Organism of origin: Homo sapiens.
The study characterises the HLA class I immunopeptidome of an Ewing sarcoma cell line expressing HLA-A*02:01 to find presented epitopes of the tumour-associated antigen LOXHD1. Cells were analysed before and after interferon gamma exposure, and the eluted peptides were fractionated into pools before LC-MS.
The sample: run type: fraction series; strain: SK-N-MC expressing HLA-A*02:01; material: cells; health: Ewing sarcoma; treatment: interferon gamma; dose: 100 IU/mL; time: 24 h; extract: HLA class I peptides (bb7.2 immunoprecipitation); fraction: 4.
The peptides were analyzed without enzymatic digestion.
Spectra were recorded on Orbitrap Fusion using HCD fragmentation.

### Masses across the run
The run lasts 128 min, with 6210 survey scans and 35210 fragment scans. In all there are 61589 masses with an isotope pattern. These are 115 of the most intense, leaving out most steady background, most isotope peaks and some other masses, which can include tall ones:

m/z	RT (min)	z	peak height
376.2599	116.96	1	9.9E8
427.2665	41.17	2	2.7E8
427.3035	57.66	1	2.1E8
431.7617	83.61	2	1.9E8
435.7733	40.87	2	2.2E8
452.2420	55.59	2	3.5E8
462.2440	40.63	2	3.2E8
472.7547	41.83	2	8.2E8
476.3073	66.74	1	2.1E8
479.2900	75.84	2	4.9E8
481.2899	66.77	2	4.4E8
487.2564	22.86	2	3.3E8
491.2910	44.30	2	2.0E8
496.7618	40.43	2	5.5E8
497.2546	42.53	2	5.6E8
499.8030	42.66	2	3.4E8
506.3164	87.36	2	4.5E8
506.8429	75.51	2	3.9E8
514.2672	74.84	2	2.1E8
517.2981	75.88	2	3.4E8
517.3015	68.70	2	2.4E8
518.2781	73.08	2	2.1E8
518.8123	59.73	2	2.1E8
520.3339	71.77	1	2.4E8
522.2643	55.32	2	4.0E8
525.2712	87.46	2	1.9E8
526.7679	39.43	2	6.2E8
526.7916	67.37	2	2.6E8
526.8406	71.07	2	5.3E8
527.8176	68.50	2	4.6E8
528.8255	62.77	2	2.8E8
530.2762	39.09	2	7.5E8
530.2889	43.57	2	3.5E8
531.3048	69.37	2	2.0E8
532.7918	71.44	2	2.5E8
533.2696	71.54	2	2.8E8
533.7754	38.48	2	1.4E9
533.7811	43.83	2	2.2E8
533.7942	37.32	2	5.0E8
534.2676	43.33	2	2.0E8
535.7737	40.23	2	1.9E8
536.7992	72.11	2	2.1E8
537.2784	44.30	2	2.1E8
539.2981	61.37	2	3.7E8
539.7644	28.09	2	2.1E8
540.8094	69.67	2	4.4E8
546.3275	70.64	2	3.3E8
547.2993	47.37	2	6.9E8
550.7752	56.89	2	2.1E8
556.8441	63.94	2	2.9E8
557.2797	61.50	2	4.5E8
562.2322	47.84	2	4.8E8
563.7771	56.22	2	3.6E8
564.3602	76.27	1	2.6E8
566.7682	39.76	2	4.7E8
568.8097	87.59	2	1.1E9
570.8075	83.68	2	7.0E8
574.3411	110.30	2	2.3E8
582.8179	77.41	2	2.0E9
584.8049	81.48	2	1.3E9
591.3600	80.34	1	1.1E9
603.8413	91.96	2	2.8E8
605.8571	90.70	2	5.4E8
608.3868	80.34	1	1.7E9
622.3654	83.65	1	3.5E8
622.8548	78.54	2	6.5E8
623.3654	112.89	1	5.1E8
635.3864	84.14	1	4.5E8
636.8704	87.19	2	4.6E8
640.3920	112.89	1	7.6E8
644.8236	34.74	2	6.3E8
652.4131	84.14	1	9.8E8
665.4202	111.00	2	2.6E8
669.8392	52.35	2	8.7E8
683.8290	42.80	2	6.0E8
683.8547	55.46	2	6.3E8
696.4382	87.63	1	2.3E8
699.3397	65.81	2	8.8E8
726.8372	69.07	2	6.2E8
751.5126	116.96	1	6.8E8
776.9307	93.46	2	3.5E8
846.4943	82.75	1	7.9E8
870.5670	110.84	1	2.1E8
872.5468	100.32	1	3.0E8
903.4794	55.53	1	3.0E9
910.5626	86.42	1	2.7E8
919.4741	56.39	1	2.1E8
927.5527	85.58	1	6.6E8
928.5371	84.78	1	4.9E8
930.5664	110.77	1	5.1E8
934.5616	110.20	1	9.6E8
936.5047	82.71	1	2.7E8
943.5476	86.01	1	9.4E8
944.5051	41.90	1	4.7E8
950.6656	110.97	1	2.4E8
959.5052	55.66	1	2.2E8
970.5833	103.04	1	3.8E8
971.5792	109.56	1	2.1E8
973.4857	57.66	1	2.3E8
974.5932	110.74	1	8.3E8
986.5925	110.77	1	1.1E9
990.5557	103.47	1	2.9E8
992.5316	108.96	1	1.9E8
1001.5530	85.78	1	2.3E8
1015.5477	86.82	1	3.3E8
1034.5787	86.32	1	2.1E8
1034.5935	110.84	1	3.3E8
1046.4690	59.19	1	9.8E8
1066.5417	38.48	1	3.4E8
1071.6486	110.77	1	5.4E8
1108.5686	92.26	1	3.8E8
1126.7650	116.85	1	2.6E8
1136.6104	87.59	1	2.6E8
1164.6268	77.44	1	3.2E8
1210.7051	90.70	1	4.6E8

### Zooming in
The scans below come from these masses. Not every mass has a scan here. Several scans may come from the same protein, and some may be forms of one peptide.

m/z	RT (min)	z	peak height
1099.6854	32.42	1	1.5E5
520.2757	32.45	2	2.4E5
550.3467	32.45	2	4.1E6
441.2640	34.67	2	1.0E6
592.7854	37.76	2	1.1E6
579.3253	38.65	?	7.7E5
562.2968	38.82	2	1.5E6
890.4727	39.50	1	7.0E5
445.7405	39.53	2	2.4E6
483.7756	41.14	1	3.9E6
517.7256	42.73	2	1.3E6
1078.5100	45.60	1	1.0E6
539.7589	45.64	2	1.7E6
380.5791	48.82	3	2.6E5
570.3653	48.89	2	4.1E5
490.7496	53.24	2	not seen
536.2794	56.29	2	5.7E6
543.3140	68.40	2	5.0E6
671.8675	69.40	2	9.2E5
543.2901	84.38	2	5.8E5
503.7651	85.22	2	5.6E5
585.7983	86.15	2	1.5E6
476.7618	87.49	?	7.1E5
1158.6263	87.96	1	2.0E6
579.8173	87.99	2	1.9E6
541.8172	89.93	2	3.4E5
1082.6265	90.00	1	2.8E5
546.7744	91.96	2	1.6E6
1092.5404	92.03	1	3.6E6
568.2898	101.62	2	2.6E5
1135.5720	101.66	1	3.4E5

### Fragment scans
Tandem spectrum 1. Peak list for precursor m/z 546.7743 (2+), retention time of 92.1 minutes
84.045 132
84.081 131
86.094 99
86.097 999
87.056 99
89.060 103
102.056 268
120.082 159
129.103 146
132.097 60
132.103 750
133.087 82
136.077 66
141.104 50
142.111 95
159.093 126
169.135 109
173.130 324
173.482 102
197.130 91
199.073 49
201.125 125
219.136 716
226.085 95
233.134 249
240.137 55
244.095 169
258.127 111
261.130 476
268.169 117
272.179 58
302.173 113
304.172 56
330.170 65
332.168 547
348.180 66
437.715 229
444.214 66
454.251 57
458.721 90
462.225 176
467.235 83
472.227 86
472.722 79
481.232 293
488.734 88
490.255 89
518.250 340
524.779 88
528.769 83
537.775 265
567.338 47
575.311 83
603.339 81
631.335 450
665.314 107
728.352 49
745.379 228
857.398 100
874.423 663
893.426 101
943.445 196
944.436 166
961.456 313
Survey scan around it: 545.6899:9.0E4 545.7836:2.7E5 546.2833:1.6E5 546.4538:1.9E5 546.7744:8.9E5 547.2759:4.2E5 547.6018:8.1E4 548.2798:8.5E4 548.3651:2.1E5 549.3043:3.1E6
Leading candidate: M(ox)LAWINESL (99%)
Protein: Microtubule-associated protein RP/EB family member 1 (MAPRE1, Q15691)
Assigned peaks: 132.10 y1, 219.14 y2, 348.18 y3, 462.23 y4, 575.31 y5, 261.13 b2, 332.17 b3, 518.25 b4, 631.34 b5, 745.38 b6, 874.42 b7, 961.46 b8, 201.13 y2-H2O, 330.17 y3-H2O, 444.21 y4-H2O, 197.13 b2-CH4SO, 268.17 b3-CH4SO, 454.25 b4-CH4SO, 567.34 b5-CH4SO, 728.35 b6-NH3, 857.40 b7-NH3, 943.45 b8-H2O, 944.44 b8-NH3, 233.13 a2, 304.17 a3, 490.26 a4, 603.34 a5, 537.78 p-H2O++, 226.09 int NE-H2O, 244.10 int NE, 258.13 int AW, 84.05 immonium E-H2O, 86.10 immonium L/I, 87.06 immonium N, 102.06 immonium E, 159.09 immonium W

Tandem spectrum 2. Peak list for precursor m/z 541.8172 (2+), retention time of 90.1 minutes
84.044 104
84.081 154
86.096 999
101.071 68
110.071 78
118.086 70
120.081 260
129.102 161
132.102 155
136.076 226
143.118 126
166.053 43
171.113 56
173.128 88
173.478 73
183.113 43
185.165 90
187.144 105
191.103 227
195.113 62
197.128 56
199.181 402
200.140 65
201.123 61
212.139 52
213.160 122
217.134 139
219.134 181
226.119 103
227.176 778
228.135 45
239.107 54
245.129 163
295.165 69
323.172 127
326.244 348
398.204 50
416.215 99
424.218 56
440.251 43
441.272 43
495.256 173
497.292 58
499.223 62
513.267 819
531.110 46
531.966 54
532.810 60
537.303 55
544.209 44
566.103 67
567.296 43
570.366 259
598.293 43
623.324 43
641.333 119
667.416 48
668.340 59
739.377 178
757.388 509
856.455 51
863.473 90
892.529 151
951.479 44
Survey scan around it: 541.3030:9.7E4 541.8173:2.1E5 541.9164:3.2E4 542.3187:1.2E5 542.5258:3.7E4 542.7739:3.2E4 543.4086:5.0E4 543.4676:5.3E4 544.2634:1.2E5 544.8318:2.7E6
Leading candidate: ILVPFPPQTA (99%)
Protein: DNA-directed RNA polymerase III subunit RPC5 (POLR3E, Q9NVU0)
Assigned peaks: 191.10 y2, 416.22 y4, 513.27 y5, 757.39 y7, 856.46 y8, 227.18 b2, 326.24 b3, 570.37 b5, 667.42 b6, 892.53 b8, 398.20 y4-H2O, 495.26 y5-H2O, 739.38 y7-H2O, 199.18 a2, 532.81 p-H2O++, 185.17 int LV-CO, 195.11 int PP, 197.13 int VP, 213.16 int LV, 217.13 int PF-CO, 226.12 int PQ, 245.13 int PF, 323.17 int PPQ, 424.22 int PPQT, 567.30 int PFPPQ, 668.34 int PFPPQT, 84.04 immonium Q-NH3, 86.10 immonium L/I, 101.07 immonium Q, 120.08 immonium F

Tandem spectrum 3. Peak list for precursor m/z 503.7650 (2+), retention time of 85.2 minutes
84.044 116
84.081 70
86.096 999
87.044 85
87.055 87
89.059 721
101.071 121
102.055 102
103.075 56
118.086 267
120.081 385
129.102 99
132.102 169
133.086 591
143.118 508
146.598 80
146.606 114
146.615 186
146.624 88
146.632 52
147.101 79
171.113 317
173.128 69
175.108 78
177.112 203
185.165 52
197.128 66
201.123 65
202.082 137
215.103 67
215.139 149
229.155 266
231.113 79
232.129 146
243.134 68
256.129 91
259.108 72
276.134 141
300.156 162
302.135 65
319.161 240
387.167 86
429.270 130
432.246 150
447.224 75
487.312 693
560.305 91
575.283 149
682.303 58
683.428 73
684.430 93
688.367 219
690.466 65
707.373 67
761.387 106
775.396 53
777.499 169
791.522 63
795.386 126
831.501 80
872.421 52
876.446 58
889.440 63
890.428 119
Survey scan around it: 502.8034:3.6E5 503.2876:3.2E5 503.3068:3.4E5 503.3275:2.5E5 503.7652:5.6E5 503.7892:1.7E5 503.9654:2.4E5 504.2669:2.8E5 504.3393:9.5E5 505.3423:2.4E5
Leading candidate: GLEFQISNV (99%)
Protein: Nuclear valosin-containing protein-like (NVL, O15381)
Assigned peaks: 118.09 y1, 232.13 y2, 319.16 y3, 432.25 y4, 560.31 y5, 707.37 y6, 171.11 b2, 300.16 b3, 447.22 b4, 575.28 b5, 688.37 b6, 775.40 b7, 889.44 b8, 215.10 y2-NH3, 302.14 y3-NH3, 872.42 b8-NH3, 143.12 a2, 84.04 immonium E-H2O, 86.10 immonium L/I, 87.06 immonium N, 101.07 immonium Q, 102.06 immonium E, 120.08 immonium F

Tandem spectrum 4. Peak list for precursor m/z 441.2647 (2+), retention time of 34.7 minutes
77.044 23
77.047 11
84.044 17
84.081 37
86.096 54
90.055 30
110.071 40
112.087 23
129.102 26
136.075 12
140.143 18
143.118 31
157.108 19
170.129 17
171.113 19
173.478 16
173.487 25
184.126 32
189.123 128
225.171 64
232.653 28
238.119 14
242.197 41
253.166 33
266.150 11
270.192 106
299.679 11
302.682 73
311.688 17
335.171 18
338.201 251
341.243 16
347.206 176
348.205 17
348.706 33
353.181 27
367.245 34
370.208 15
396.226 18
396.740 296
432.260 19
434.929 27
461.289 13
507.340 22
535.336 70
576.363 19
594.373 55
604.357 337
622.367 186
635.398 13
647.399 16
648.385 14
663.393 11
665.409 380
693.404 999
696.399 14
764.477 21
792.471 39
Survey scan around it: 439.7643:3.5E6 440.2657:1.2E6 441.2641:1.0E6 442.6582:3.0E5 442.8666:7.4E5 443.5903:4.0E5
Leading candidate: RLPPASAVA (99%)
Protein: Insulin receptor substrate 2 (IRS2, Q9Y4H2)
Assigned peaks: 90.06 y1, 189.12 y2, 270.19 b2, 367.25 b3, 232.65 b4++, 535.34 b5, 622.37 b6, 311.69 b6++, 693.40 b7, 347.21 b7++, 792.47 b8, 396.74 b8++, 171.11 y2-H2O, 253.17 b2-NH3, 604.36 b6-H2O, 302.68 b6-H2O++, 338.20 b7-H2O++, 242.20 a2, 507.34 a5, 594.37 a6, 665.41 a7, 764.48 a8, 432.26 p-H2O++, 266.15 int PPA, 353.18 int PPAS, 86.10 immonium L/I, 112.09 immonium R-NH3

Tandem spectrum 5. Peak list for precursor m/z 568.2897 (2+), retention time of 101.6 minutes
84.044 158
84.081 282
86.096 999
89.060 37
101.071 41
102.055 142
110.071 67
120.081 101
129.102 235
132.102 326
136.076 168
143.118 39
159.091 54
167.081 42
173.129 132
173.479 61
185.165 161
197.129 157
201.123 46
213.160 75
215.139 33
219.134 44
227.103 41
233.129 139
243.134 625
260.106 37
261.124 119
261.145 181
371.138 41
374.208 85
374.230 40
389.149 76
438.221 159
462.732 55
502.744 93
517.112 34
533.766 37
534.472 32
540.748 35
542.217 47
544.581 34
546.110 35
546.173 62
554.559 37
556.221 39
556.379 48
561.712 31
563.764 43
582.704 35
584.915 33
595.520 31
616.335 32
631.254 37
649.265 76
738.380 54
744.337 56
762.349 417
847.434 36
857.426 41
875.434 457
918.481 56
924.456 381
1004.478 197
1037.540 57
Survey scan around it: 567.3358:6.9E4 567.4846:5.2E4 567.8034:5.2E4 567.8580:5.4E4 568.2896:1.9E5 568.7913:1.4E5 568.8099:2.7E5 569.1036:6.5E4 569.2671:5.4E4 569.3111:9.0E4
Leading candidate: QMEPYLIEL (99%)
Protein: Diphthine--ammonia ligase (DPH6, Q7L8W6)
Assigned peaks: 132.10 y1, 261.15 y2, 374.23 y3, 260.11 b2, 389.15 b3, 649.27 b5, 762.35 b6, 875.43 b7, 1004.48 b8, 243.13 y2-H2O, 371.14 b3-H2O, 631.25 b5-H2O, 744.34 b6-H2O, 857.43 b7-H2O, 101.07 a1, 847.43 a7, 227.10 int EP, 233.13 int PY-CO, 261.12 int PY, 374.21 int PYL, 616.34 int PYLIE, 84.04 immonium E-H2O, 86.10 immonium L/I, 102.06 immonium E, 136.08 immonium Y

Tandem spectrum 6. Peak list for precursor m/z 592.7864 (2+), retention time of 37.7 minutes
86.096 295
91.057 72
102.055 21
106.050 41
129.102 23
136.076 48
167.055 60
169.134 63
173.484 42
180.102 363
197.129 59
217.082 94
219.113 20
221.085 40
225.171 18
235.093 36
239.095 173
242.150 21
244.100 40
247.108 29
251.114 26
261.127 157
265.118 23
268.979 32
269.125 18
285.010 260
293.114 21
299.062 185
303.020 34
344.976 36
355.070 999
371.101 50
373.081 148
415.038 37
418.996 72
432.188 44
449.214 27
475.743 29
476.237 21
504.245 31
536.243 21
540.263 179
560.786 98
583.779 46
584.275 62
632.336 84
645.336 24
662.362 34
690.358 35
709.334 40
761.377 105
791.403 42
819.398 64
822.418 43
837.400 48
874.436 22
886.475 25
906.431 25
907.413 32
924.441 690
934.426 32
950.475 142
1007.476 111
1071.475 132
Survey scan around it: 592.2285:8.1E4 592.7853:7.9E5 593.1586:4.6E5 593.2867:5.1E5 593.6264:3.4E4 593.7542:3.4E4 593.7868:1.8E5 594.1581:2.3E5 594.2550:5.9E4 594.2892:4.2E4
Leading candidate: IM(ox)YERLQES (99%)
Protein: Nuclear valosin-containing protein-like (NVL, O15381)
Assigned peaks: 106.05 y1, 235.09 y2, 476.24 y4, 632.34 y5, 761.38 y6, 924.44 y7, 1071.48 y8, 536.24 y8++, 261.13 b2, 709.33 b5, 822.42 b6, 950.48 b7, 475.74 b7++, 540.26 b8++, 217.08 y2-H2O, 906.43 y7-H2O, 907.41 y7-NH3, 1007.48 y8-CH4SO, 504.25 y8-CH4SO++, 197.13 b2-CH4SO, 645.34 b5-CH4SO, 886.48 b7-CH4SO, 560.79 p-CH4SO++, 583.78 p-H2O++, 584.28 p-NH3++, 449.21 int YER, 86.10 immonium L/I, 102.06 immonium E, 136.08 immonium Y

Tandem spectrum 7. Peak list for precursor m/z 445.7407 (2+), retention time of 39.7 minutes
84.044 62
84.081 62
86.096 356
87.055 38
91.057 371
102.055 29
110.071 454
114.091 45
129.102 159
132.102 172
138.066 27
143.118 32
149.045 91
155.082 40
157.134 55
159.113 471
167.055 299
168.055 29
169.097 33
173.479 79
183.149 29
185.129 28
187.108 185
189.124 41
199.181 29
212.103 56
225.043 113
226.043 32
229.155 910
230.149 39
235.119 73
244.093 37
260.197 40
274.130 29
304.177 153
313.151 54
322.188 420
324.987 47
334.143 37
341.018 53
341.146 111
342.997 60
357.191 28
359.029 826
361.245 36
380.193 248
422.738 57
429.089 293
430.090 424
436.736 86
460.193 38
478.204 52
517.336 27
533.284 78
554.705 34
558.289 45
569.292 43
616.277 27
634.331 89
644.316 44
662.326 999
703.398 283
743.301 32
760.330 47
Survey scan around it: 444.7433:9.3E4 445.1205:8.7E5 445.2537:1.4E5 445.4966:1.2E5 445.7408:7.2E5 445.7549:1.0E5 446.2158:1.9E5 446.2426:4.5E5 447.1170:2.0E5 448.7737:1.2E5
Leading candidate: ALHPGGEPL (99%)
Protein: Insulin receptor substrate 2 (IRS2, Q9Y4H2)
Assigned peaks: 132.10 y1, 229.16 y2, 569.29 y6, 185.13 b2, 322.19 b3, 533.28 b6, 662.33 b7, 380.19 b8++, 114.09 y1-H2O, 304.18 b3-H2O, 644.32 b7-H2O, 157.13 a2, 634.33 a7, 436.74 p-H2O++, 155.08 int PG, 212.10 int PGG, 235.12 int HP, 244.09 int GGE, 341.15 int PGGE, 84.04 immonium E-H2O, 86.10 immonium L/I, 102.06 immonium E, 110.07 immonium H

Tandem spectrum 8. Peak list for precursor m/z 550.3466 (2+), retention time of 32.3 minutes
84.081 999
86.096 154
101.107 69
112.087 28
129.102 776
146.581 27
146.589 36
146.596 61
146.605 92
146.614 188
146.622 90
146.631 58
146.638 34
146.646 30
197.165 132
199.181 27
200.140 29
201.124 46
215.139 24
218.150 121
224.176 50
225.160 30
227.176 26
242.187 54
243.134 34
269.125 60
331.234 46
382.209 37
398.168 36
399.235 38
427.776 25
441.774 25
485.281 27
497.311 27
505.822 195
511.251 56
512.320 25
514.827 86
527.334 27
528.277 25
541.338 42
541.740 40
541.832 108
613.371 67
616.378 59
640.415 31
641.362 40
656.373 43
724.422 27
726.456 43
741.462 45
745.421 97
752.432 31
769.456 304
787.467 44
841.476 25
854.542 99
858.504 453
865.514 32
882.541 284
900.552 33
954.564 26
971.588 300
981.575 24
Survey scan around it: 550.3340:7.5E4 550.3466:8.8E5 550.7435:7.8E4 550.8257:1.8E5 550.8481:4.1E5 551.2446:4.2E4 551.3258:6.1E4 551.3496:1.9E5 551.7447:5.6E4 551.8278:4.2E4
Leading candidate: KLLEREIKA (99%)
Protein: RanBP-type and C3HC4-type zinc finger-containing protein 1 (RBCK1, Q9BYM8)
Assigned peaks: 218.15 y2, 331.23 y3, 616.38 y5, 745.42 y6, 858.50 y7, 971.59 y8, 242.19 b2, 640.42 b5, 769.46 b6, 882.54 b7, 441.77 b7++, 505.82 b8++, 200.14 y2-H2O, 201.12 y2-NH3, 841.48 y7-NH3, 954.56 y8-NH3, 224.18 b2-H2O, 225.16 b2-NH3, 752.43 b6-NH3, 865.51 b7-NH3, 497.31 b8-NH3++, 101.11 a1, 741.46 a6, 854.54 a7, 541.34 p-H2O++, 541.83 p-NH3++, 199.18 int LL-CO, 215.14 int LE-CO, 227.18 int LL, 243.13 int LE, 399.24 int LER, 512.32 int LLER, 527.33 int REIK, 528.28 int LERE, 84.08 immonium K-NH3, 86.10 immonium L/I, 112.09 immonium R-NH3

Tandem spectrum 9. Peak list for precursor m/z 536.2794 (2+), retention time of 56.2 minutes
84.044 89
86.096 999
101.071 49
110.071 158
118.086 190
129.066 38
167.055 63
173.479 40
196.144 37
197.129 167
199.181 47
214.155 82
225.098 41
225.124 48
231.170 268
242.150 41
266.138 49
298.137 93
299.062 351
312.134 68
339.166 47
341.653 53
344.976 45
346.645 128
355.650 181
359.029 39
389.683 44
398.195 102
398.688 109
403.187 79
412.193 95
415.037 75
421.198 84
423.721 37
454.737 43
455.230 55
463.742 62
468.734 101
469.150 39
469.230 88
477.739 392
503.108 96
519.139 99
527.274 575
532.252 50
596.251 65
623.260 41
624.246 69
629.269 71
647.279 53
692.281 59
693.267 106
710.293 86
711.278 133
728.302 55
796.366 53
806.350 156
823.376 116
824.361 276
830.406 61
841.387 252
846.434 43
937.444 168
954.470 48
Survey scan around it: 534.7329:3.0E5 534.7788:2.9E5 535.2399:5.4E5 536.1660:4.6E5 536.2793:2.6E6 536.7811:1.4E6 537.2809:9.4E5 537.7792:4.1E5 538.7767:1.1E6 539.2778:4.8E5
Leading candidate: QLDM(ox)HSIIV (98%)
Protein: Fasciculation and elongation protein zeta-2 (FEZ2, Q9UHY8)
Assigned peaks: 118.09 y1, 231.17 y2, 830.41 y7, 242.15 b2, 728.30 b6, 841.39 b7, 421.20 b7++, 954.47 b8, 477.74 b8++, 225.12 b2-NH3, 339.17 b3-H2O, 623.26 b5-H2O, 624.25 b5-NH3, 312.13 b5-H2O++, 710.29 b6-H2O, 711.28 b6-NH3, 355.65 b6-H2O++, 823.38 b7-H2O, 824.36 b7-NH3, 412.19 b7-H2O++, 937.44 b8-NH3, 468.73 b8-H2O++, 469.23 b8-NH3++, 101.07 a1, 214.16 a2, 527.27 p-H2O++, 225.10 int HS, 84.04 immonium Q-NH3, 86.10 immonium L/I, 110.07 immonium H

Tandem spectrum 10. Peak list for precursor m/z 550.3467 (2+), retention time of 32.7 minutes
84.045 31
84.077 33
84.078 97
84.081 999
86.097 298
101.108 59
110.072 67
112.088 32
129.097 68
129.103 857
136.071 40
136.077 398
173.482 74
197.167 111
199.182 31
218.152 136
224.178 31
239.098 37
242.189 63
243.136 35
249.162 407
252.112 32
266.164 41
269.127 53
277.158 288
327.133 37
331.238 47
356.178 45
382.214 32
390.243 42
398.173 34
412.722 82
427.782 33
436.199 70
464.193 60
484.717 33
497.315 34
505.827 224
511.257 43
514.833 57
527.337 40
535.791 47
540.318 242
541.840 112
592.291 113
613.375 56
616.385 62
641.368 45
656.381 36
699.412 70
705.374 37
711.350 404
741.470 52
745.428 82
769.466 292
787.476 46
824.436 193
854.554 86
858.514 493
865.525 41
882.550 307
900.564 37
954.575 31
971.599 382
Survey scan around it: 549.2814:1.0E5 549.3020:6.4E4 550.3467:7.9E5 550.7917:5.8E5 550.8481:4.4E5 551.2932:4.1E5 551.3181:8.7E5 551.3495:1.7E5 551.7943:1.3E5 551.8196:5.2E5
The same precursor as scan 8 and at about the same time. The peaks in common include that scan's b7, b8++, y2, y3, y5, y6, y7 and y8.
Leading candidate: KLLEREIKA (99%)
Protein: RanBP-type and C3HC4-type zinc finger-containing protein 1 (RBCK1, Q9BYM8)
Assigned peaks: 218.15 y2, 331.24 y3, 616.39 y5, 745.43 y6, 858.51 y7, 971.60 y8, 242.19 b2, 769.47 b6, 882.55 b7, 505.83 b8++, 954.58 y8-NH3, 224.18 b2-H2O, 865.53 b7-NH3, 497.32 b8-NH3++, 101.11 a1, 741.47 a6, 854.55 a7, 541.84 p-NH3++, 527.34 int REIK, 84.05 immonium E-H2O, 84.08 immonium K-NH3, 86.10 immonium L/I, 112.09 immonium R-NH3

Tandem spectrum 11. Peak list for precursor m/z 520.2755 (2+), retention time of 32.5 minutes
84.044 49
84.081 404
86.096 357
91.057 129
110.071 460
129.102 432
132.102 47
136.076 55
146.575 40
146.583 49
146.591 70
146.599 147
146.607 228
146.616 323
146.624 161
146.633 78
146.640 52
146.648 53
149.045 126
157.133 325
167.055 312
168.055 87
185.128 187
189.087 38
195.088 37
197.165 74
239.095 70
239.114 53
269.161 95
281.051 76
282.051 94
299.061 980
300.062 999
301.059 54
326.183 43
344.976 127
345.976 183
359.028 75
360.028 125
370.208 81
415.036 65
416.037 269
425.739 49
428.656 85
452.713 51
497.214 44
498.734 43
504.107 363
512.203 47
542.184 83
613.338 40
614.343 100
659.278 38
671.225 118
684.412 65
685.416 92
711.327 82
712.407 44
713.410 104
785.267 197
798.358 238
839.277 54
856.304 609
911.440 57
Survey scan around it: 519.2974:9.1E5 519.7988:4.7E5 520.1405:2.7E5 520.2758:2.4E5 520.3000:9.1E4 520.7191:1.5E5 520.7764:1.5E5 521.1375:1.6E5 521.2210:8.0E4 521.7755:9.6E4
Leading candidate: KISPEDTHL (85%); alternatively something unlisted (15%)
Protein: Small glutamine-rich tetratricopeptide repeat-containing protein beta (SGTB, Q96EQ0)
Assigned peaks: 132.10 y1, 269.16 y2, 370.21 y3, 711.33 y6, 798.36 y7, 911.44 y8, 84.04 immonium E-H2O, 84.08 immonium K-NH3, 86.10 immonium L/I, 110.07 immonium H

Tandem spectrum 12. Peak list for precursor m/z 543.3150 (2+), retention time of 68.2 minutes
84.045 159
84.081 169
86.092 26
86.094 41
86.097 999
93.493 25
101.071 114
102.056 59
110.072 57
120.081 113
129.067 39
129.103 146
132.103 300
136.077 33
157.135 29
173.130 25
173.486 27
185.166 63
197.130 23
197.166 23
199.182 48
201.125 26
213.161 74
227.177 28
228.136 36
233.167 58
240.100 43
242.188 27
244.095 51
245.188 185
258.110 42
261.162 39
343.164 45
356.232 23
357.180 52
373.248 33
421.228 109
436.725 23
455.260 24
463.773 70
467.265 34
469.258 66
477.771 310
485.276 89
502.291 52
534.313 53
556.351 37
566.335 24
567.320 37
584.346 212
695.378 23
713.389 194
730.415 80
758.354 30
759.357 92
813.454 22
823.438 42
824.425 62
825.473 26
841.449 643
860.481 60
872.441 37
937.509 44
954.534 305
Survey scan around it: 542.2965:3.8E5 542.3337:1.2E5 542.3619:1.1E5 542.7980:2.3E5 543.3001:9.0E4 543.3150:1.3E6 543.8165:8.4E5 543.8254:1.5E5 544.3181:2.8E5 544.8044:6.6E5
Leading candidate: KLNEVEQLL (99%)
Protein: Kinesin-associated protein 3 (KIFAP3, Q92845)
Assigned peaks: 132.10 y1, 245.19 y2, 373.25 y3, 502.29 y4, 242.19 b2, 356.23 b3, 485.28 b4, 584.35 b5, 713.39 b6, 841.45 b7, 421.23 b7++, 954.53 b8, 477.77 b8++, 227.18 y2-H2O, 467.27 b4-H2O, 566.34 b5-H2O, 567.32 b5-NH3, 695.38 b6-H2O, 823.44 b7-H2O, 824.43 b7-NH3, 937.51 b8-NH3, 469.26 b8-NH3++, 556.35 a5, 813.45 a7, 534.31 p-H2O++, 228.14 int LN, 240.10 int EQ-H2O, 244.10 int NE, 258.11 int EQ, 343.16 int NEV, 357.18 int LNE, 84.05 immonium E-H2O, 84.08 immonium K-NH3, 86.10 immonium L/I, 101.07 immonium Q, 102.06 immonium E

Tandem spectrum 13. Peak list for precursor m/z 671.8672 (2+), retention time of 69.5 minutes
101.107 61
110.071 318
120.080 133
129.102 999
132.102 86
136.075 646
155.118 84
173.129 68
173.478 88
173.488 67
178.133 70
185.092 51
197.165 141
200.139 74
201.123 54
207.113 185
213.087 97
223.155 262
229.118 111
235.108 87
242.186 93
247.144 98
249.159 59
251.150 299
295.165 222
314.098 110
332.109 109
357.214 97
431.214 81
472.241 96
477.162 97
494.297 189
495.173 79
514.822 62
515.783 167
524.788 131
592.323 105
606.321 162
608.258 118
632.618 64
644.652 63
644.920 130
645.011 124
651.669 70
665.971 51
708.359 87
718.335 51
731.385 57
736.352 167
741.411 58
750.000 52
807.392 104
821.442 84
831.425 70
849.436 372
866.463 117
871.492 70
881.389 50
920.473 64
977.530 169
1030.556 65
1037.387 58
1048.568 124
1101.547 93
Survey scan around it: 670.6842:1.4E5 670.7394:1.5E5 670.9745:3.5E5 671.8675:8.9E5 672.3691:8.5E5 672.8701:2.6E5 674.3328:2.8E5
Leading candidate: KLDDTYIKAYL (99%)
Protein: DnaJ homolog subfamily C member 7 (DNAJC7, Q99615)
Assigned peaks: 132.10 y1, 295.17 y2, 494.30 y4, 871.49 y7, 1101.55 y9, 242.19 b2, 357.21 b3, 472.24 b4, 736.35 b6, 849.44 b7, 977.53 b8, 1048.57 b9, 524.79 b9++, 606.32 b10++, 718.34 b6-H2O, 831.43 b7-H2O, 1030.56 b9-H2O, 515.78 b9-H2O++, 101.11 a1, 708.36 a6, 821.44 a7, 314.10 int DDT-H2O, 332.11 int DDT, 495.17 int DDTY, 136.08 immonium Y

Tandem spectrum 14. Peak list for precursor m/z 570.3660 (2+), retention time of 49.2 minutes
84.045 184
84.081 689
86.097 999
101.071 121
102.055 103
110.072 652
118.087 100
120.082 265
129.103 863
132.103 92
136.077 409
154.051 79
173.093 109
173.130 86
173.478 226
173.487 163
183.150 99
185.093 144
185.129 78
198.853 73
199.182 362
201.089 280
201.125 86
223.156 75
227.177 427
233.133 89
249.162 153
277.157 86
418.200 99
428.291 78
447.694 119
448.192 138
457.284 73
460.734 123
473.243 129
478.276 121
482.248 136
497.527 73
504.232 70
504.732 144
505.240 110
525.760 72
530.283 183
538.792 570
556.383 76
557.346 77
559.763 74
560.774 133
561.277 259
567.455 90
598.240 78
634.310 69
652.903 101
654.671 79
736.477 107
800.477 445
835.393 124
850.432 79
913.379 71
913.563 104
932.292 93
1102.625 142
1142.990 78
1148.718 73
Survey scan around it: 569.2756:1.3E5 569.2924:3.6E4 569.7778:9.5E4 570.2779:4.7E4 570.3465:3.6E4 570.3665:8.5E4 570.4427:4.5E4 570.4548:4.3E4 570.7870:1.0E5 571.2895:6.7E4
Leading candidate: LLLPM(ox)KPLKA (90%)
Protein: Active breakpoint cluster region-related protein (ABR, Q12979) (or a close relative)
Assigned peaks: 428.29 y4, 556.38 y5, 800.48 y7, 913.56 y8, 457.28 y8++, 227.18 b2, 201.13 y2-NH3, 736.48 y7-CH4SO, 199.18 a2, 84.08 immonium K-NH3, 86.10 immonium L/I

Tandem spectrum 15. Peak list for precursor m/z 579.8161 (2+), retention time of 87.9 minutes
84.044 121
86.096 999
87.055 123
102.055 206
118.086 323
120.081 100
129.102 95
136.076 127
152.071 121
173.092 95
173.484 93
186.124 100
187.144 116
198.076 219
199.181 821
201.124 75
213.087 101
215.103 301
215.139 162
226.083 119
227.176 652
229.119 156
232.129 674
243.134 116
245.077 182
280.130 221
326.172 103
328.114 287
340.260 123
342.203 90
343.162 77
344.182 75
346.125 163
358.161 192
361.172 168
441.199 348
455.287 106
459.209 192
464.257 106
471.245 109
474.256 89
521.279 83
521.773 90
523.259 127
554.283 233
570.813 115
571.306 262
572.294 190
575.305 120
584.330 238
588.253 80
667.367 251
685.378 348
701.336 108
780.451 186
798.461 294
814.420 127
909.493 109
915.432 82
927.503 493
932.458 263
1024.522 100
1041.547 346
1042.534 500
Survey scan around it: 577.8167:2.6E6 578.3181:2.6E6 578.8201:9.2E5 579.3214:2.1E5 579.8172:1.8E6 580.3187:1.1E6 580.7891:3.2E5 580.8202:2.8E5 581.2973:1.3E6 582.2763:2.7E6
Leading candidate: IILDETLENV (99%)
Protein: m7GpppN-mRNA hydrolase (DCP2, Q8IU60)
Assigned peaks: 118.09 y1, 232.13 y2, 361.17 y3, 474.26 y4, 575.31 y5, 932.46 y8, 227.18 b2, 340.26 b3, 455.29 b4, 584.33 b5, 685.38 b6, 798.46 b7, 927.50 b8, 1041.55 b9, 215.10 y2-NH3, 343.16 y3-H2O, 915.43 y8-NH3, 667.37 b6-H2O, 780.45 b7-H2O, 909.49 b8-H2O, 1024.52 b9-NH3, 199.18 a2, 570.81 p-H2O++, 571.31 p-NH3++, 187.14 int TL-CO, 201.12 int LD-CO, 215.14 int TL, 229.12 int LD, 243.13 int LE, 245.08 int DE, 326.17 int ETL-H2O, 328.11 int DET-H2O, 342.20 int ILD, 344.18 int ETL, 346.13 int DET, 358.16 int LDE, 459.21 int LDET, 471.25 int ILDE, 84.04 immonium E-H2O, 86.10 immonium L/I, 87.06 immonium N, 102.06 immonium E

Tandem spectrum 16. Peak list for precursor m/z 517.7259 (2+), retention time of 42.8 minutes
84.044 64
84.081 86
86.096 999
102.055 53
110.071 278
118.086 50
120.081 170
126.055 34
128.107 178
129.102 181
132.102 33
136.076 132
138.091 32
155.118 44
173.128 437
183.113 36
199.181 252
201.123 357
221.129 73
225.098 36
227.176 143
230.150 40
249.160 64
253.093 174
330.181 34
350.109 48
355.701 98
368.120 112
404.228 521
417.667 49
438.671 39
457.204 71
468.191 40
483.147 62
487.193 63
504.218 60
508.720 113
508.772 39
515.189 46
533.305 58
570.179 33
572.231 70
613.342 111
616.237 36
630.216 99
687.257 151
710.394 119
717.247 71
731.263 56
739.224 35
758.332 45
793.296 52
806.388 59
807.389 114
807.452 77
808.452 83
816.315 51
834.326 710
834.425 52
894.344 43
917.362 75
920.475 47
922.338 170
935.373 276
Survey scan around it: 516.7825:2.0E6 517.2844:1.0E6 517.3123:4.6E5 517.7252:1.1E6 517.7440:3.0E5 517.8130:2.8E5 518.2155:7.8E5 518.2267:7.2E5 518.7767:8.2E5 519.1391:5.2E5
Leading candidate: VTFDDHDSV (99%)
Protein: Heterogeneous nuclear ribonucleoprotein A1 (HNRNPA1, P09651) (or a close relative)
Assigned peaks: 118.09 y1, 457.20 y4, 572.23 y5, 687.26 y6, 834.33 y7, 417.67 y7++, 935.37 y8, 468.19 y8++, 201.12 b2, 917.36 b8, 816.32 y7-H2O, 183.11 b2-H2O, 330.18 b3-H2O, 173.13 a2, 508.72 p-H2O++, 368.12 int DDH, 483.15 int DDHD, 515.19 int FDDH, 110.07 immonium H, 120.08 immonium F

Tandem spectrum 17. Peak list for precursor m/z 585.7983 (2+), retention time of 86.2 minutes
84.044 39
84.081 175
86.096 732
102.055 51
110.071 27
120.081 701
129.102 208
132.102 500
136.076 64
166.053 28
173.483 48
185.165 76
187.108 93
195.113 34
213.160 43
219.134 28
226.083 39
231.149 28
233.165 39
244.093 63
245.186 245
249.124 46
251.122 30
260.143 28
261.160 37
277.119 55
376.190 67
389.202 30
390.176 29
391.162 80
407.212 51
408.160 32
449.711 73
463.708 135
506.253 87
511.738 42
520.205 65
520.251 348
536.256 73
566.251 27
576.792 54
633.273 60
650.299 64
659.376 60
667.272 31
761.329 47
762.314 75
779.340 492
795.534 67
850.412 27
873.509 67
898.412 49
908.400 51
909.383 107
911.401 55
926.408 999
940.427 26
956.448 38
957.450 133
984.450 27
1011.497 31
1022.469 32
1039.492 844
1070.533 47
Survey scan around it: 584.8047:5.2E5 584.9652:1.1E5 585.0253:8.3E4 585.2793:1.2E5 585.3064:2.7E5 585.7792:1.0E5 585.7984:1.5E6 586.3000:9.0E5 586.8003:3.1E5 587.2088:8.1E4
Leading candidate: KMFENEFLL (99%)
Protein: Active breakpoint cluster region-related protein (ABR, Q12979)
Assigned peaks: 132.10 y1, 245.19 y2, 260.14 b2, 407.21 b3, 536.26 b4, 650.30 b5, 779.34 b6, 390.18 b6++, 926.41 b7, 463.71 b7++, 1039.49 b8, 520.25 b8++, 389.20 b3-H2O, 633.27 b5-NH3, 761.33 b6-H2O, 762.31 b6-NH3, 908.40 b7-H2O, 909.38 b7-NH3, 1022.47 b8-NH3, 511.74 b8-NH3++, 898.41 a7, 1011.50 a8, 576.79 p-H2O++, 226.08 int EN-H2O, 233.17 int FL-CO, 244.09 int EN, 249.12 int FE-CO, 261.16 int FL, 277.12 int FE, 391.16 int FEN, 408.16 int MFE, 520.21 int FENE, 84.04 immonium E-H2O, 84.08 immonium K-NH3, 86.10 immonium L/I, 102.06 immonium E, 120.08 immonium F

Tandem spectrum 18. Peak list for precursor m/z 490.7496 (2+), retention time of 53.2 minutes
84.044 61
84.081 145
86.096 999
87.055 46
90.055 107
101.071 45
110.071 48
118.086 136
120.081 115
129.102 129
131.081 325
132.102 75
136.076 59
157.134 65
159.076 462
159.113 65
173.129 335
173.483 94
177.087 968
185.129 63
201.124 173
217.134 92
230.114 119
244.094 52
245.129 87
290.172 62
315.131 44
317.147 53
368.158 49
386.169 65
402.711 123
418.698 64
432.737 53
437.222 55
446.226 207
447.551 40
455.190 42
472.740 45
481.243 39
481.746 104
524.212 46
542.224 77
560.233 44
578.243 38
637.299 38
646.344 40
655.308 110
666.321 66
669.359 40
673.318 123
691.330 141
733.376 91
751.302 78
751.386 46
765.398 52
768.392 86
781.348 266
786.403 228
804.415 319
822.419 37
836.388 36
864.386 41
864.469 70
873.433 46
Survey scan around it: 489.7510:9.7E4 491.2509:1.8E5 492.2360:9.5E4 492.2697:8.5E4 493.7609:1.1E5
Leading candidate: SAASSSSLLSA (99%)
Protein: Insulin receptor substrate 2 (IRS2, Q9Y4H2)
Assigned peaks: 90.06 y1, 177.09 y2, 290.17 y3, 751.39 y8, 822.42 y9, 159.08 b2, 230.11 b3, 317.15 b4, 578.24 b7, 691.33 b8, 804.42 b9, 646.34 y7-H2O, 733.38 y8-H2O, 386.17 b5-H2O, 560.23 b7-H2O, 673.32 b8-H2O, 786.40 b9-H2O, 873.43 b10-H2O, 131.08 a2, 481.75 p-H2O++, 173.13 int SL-CO, 201.12 int SL, 86.10 immonium L/I

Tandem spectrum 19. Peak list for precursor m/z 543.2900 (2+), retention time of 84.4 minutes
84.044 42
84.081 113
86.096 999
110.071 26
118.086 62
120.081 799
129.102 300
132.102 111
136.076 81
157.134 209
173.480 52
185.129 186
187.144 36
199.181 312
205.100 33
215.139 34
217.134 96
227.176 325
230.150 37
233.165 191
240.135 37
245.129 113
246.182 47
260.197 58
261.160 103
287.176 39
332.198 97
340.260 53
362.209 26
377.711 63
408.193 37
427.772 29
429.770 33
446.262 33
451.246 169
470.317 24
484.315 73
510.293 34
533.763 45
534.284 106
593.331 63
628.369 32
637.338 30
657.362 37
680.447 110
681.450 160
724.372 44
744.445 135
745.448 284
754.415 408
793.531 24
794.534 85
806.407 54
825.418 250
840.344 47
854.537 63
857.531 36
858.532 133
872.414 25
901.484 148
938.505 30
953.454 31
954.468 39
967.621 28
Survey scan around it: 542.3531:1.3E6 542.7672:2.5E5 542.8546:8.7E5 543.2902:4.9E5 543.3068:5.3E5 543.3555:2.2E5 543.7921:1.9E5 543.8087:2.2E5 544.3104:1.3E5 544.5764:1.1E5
Leading candidate: FLTMFGEKL (99%)
Protein: Myosin regulatory light chain 12A (MYL12A, P19105) (or a close relative)
Assigned peaks: 132.10 y1, 260.20 y2, 446.26 y4, 593.33 y5, 724.37 y6, 825.42 y7, 938.51 y8, 261.16 b2, 362.21 b3, 233.17 a2, 534.28 p-H2O++, 84.04 immonium E-H2O, 84.08 immonium K-NH3, 86.10 immonium L/I, 120.08 immonium F

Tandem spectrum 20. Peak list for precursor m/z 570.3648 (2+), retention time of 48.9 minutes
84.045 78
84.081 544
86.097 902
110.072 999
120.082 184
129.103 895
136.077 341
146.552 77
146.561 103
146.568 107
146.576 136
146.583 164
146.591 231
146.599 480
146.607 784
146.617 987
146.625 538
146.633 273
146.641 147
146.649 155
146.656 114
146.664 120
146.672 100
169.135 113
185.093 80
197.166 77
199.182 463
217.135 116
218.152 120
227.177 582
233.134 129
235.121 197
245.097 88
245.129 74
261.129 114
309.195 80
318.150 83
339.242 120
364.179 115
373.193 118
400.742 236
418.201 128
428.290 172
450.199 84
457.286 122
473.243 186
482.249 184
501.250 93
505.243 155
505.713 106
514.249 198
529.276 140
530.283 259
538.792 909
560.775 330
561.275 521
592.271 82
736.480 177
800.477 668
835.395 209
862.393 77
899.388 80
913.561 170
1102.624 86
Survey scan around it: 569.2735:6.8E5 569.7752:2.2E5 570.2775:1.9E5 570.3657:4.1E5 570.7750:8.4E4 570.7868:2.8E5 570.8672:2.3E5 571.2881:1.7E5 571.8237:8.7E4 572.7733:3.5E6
The same precursor as scan 14 and at about the same time. Recurring here: scan 14's b2, y4, y7, y8 and y8++.
Leading candidate: LLLPM(ox)KPLKA (90%)
Protein: Active breakpoint cluster region-related protein (ABR, Q12979) (or a close relative)
Assigned peaks: 218.15 y2, 428.29 y4, 800.48 y7, 400.74 y7++, 913.56 y8, 457.29 y8++, 227.18 b2, 736.48 y7-CH4SO, 199.18 a2, 339.24 int KPL, 373.19 int PM(ox)K, 84.08 immonium K-NH3, 86.10 immonium L/I

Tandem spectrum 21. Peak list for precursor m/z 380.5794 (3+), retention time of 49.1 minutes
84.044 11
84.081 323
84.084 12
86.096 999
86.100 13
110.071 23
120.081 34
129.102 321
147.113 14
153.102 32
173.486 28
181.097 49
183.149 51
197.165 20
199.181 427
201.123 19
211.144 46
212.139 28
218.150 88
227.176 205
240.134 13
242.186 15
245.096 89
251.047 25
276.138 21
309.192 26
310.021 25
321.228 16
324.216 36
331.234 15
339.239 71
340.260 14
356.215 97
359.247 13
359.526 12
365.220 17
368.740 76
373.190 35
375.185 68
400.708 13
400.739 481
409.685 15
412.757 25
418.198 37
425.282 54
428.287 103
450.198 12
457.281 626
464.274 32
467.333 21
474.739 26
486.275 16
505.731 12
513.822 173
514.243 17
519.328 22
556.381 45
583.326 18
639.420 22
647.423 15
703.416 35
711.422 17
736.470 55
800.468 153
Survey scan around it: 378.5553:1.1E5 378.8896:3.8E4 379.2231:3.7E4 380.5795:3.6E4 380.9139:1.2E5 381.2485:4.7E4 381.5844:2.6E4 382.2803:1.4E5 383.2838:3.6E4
Same neutral mass as scan 14, in a different charge state and at about the same time. Recurring here: that scan's b2, y4, y5, y7 and y8++.
Leading candidate: LLLPM(ox)KPLKA (99%)
Protein: Active breakpoint cluster region-related protein (ABR, Q12979) (or a close relative)
Assigned peaks: 218.15 y2, 331.23 y3, 428.29 y4, 556.38 y5, 703.42 y6, 800.47 y7, 400.74 y7++, 457.28 y8++, 513.82 y9++, 227.18 b2, 340.26 b3, 201.12 y2-NH3, 639.42 y6-CH4SO, 736.47 y7-CH4SO, 368.74 y7-CH4SO++, 425.28 y8-CH4SO++, 199.18 a2, 359.25 p-CH4SO+++, 183.15 int LP-CO, 211.14 int LP, 242.19 int LK, 245.10 int PM(ox), 276.14 int M(ox)K, 339.24 int KPL, 373.19 int PM(ox)K, 467.33 int KPLK, 486.28 int LPM(ox)K, 583.33 int PM(ox)KPL, 711.42 int PM(ox)KPLK, 84.08 immonium K-NH3, 86.10 immonium L/I

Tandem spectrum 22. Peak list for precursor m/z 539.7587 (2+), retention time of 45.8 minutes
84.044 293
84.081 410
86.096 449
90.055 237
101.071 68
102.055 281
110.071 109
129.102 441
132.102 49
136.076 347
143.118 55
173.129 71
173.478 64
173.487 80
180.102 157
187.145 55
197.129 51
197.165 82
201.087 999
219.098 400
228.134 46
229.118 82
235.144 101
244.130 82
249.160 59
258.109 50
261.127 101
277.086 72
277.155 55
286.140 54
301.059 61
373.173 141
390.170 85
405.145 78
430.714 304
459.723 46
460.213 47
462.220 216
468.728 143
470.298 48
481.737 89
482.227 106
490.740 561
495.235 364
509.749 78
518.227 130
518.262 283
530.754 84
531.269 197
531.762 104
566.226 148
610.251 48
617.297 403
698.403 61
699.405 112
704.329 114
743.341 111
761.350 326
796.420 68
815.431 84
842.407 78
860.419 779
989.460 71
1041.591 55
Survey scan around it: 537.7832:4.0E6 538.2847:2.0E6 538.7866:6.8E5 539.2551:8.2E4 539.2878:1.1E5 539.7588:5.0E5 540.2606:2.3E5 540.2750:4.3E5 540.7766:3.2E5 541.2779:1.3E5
Leading candidate: LM(ox)EQVSGVEA (99%)
Protein: Insulin receptor substrate 2 (IRS2, Q9Y4H2)
Assigned peaks: 90.06 y1, 219.10 y2, 462.22 y5, 261.13 b2, 390.17 b3, 518.23 b4, 617.30 b5, 704.33 b6, 761.35 b7, 860.42 b8, 989.46 b9, 201.09 y2-H2O, 197.13 b2-CH4SO, 743.34 b7-H2O, 796.42 b8-CH4SO, 842.41 b8-H2O, 530.75 p-H2O++, 228.13 int QV, 229.12 int VE, 244.13 int VSG, 258.11 int EQ, 277.09 int M(ox)E, 286.14 int GVE, 373.17 int SGVE, 405.15 int M(ox)EQ, 84.04 immonium E-H2O, 86.10 immonium L/I, 101.07 immonium Q, 102.06 immonium E

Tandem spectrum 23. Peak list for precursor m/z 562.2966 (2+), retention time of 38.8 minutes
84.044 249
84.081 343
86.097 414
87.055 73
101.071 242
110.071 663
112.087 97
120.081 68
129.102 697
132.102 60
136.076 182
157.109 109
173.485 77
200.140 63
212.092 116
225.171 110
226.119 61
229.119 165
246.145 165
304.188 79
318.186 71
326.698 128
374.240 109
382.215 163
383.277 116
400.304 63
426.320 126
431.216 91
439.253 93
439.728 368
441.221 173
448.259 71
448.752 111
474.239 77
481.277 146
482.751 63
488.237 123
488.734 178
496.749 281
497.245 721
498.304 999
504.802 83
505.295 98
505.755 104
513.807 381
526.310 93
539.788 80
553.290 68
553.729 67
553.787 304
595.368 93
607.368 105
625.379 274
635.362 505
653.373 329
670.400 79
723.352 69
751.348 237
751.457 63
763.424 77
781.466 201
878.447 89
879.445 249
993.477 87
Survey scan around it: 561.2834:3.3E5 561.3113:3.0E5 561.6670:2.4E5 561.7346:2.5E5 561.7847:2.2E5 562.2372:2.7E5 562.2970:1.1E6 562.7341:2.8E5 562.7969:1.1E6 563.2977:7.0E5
Leading candidate: RLLDHQDNI (99%)
Protein: WD repeat-containing protein 41 (WDR41, Q9HAD4)
Assigned peaks: 132.10 y1, 246.15 y2, 383.28 b3, 498.30 b4, 635.36 b5, 318.19 b5++, 763.42 b6, 382.22 b6++, 878.45 b7, 439.73 b7++, 496.75 b8++, 229.12 y2-NH3, 481.28 b4-NH3, 431.22 b7-NH3++, 488.24 b8-NH3++, 607.37 a5, 553.29 p-H2O++, 553.79 p-NH3++, 84.04 immonium Q-NH3, 86.10 immonium L/I, 87.06 immonium N, 101.07 immonium Q, 110.07 immonium H, 112.09 immonium R-NH3

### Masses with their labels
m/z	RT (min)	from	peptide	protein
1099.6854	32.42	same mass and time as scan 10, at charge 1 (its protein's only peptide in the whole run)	KLLEREIKA	RBCK1 (rests on one peptide)
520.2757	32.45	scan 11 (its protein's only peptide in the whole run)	KISPEDTHL	SGTB (rests on one peptide)
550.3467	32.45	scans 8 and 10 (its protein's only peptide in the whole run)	KLLEREIKA	RBCK1 (rests on one peptide)
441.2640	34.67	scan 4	RLPPASAVA	IRS2
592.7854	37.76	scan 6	IM(ox)YERLQES	NVL
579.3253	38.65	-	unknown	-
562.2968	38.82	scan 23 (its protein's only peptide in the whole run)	RLLDHQDNI	WDR41 (rests on one peptide)
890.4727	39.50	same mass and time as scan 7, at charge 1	ALHPGGEPL	IRS2
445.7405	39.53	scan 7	ALHPGGEPL	IRS2
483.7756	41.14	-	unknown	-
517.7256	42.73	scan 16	VTFDDHDSV	HNRNPA1 (or a close relative)
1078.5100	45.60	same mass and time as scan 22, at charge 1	LM(ox)EQVSGVEA	IRS2
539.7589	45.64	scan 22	LM(ox)EQVSGVEA	IRS2
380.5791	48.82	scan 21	LLLPM(ox)KPLKA	ABR (or a close relative)
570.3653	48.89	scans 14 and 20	LLLPM(ox)KPLKA	ABR (or a close relative)
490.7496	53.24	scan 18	SAASSSSLLSA	IRS2
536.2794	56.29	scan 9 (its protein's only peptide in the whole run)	QLDM(ox)HSIIV	FEZ2 (rests on one peptide)
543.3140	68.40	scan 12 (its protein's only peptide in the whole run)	KLNEVEQLL	KIFAP3 (rests on one peptide)
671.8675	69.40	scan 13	KLDDTYIKAYL	DNAJC7
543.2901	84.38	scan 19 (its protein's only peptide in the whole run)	FLTMFGEKL	MYL12A (or a close relative) (rests on one peptide)
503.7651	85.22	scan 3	GLEFQISNV	NVL
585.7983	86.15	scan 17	KMFENEFLL	ABR
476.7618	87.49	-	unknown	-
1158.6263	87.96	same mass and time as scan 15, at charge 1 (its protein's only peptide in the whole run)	IILDETLENV	DCP2 (rests on one peptide)
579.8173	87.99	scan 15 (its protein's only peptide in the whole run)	IILDETLENV	DCP2 (rests on one peptide)
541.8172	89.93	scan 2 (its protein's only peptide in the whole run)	ILVPFPPQTA	POLR3E (rests on one peptide)
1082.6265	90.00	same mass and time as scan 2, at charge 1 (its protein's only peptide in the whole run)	ILVPFPPQTA	POLR3E (rests on one peptide)
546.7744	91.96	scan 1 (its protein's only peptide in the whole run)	M(ox)LAWINESL	MAPRE1 (rests on one peptide)
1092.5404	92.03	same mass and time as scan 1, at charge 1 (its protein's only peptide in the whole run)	M(ox)LAWINESL	MAPRE1 (rests on one peptide)
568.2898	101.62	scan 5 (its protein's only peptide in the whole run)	QMEPYLIEL	DPH6 (rests on one peptide)
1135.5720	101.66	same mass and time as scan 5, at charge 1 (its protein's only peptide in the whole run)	QMEPYLIEL	DPH6 (rests on one peptide)

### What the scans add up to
- Scans 3 and 6: 2 peptides of Nuclear valosin-containing protein-like (NVL, O15381). These scans cover residues 254-262 and 845-853 of its 856 residues.
- Scans 4, 7, 18 and 22: 4 peptides of Insulin receptor substrate 2 (IRS2, Q9Y4H2). These scans cover residues 787-795, 941-951, 1043-1051 and 1110-1119 of its 1338 residues.
- Scans 14, 17, 20 and 21: 2 peptides of Active breakpoint cluster region-related protein (ABR, Q12979). These scans cover residues 113-122 and 410-418 of its 859 residues. 1 of the peptides could also come from a close relative.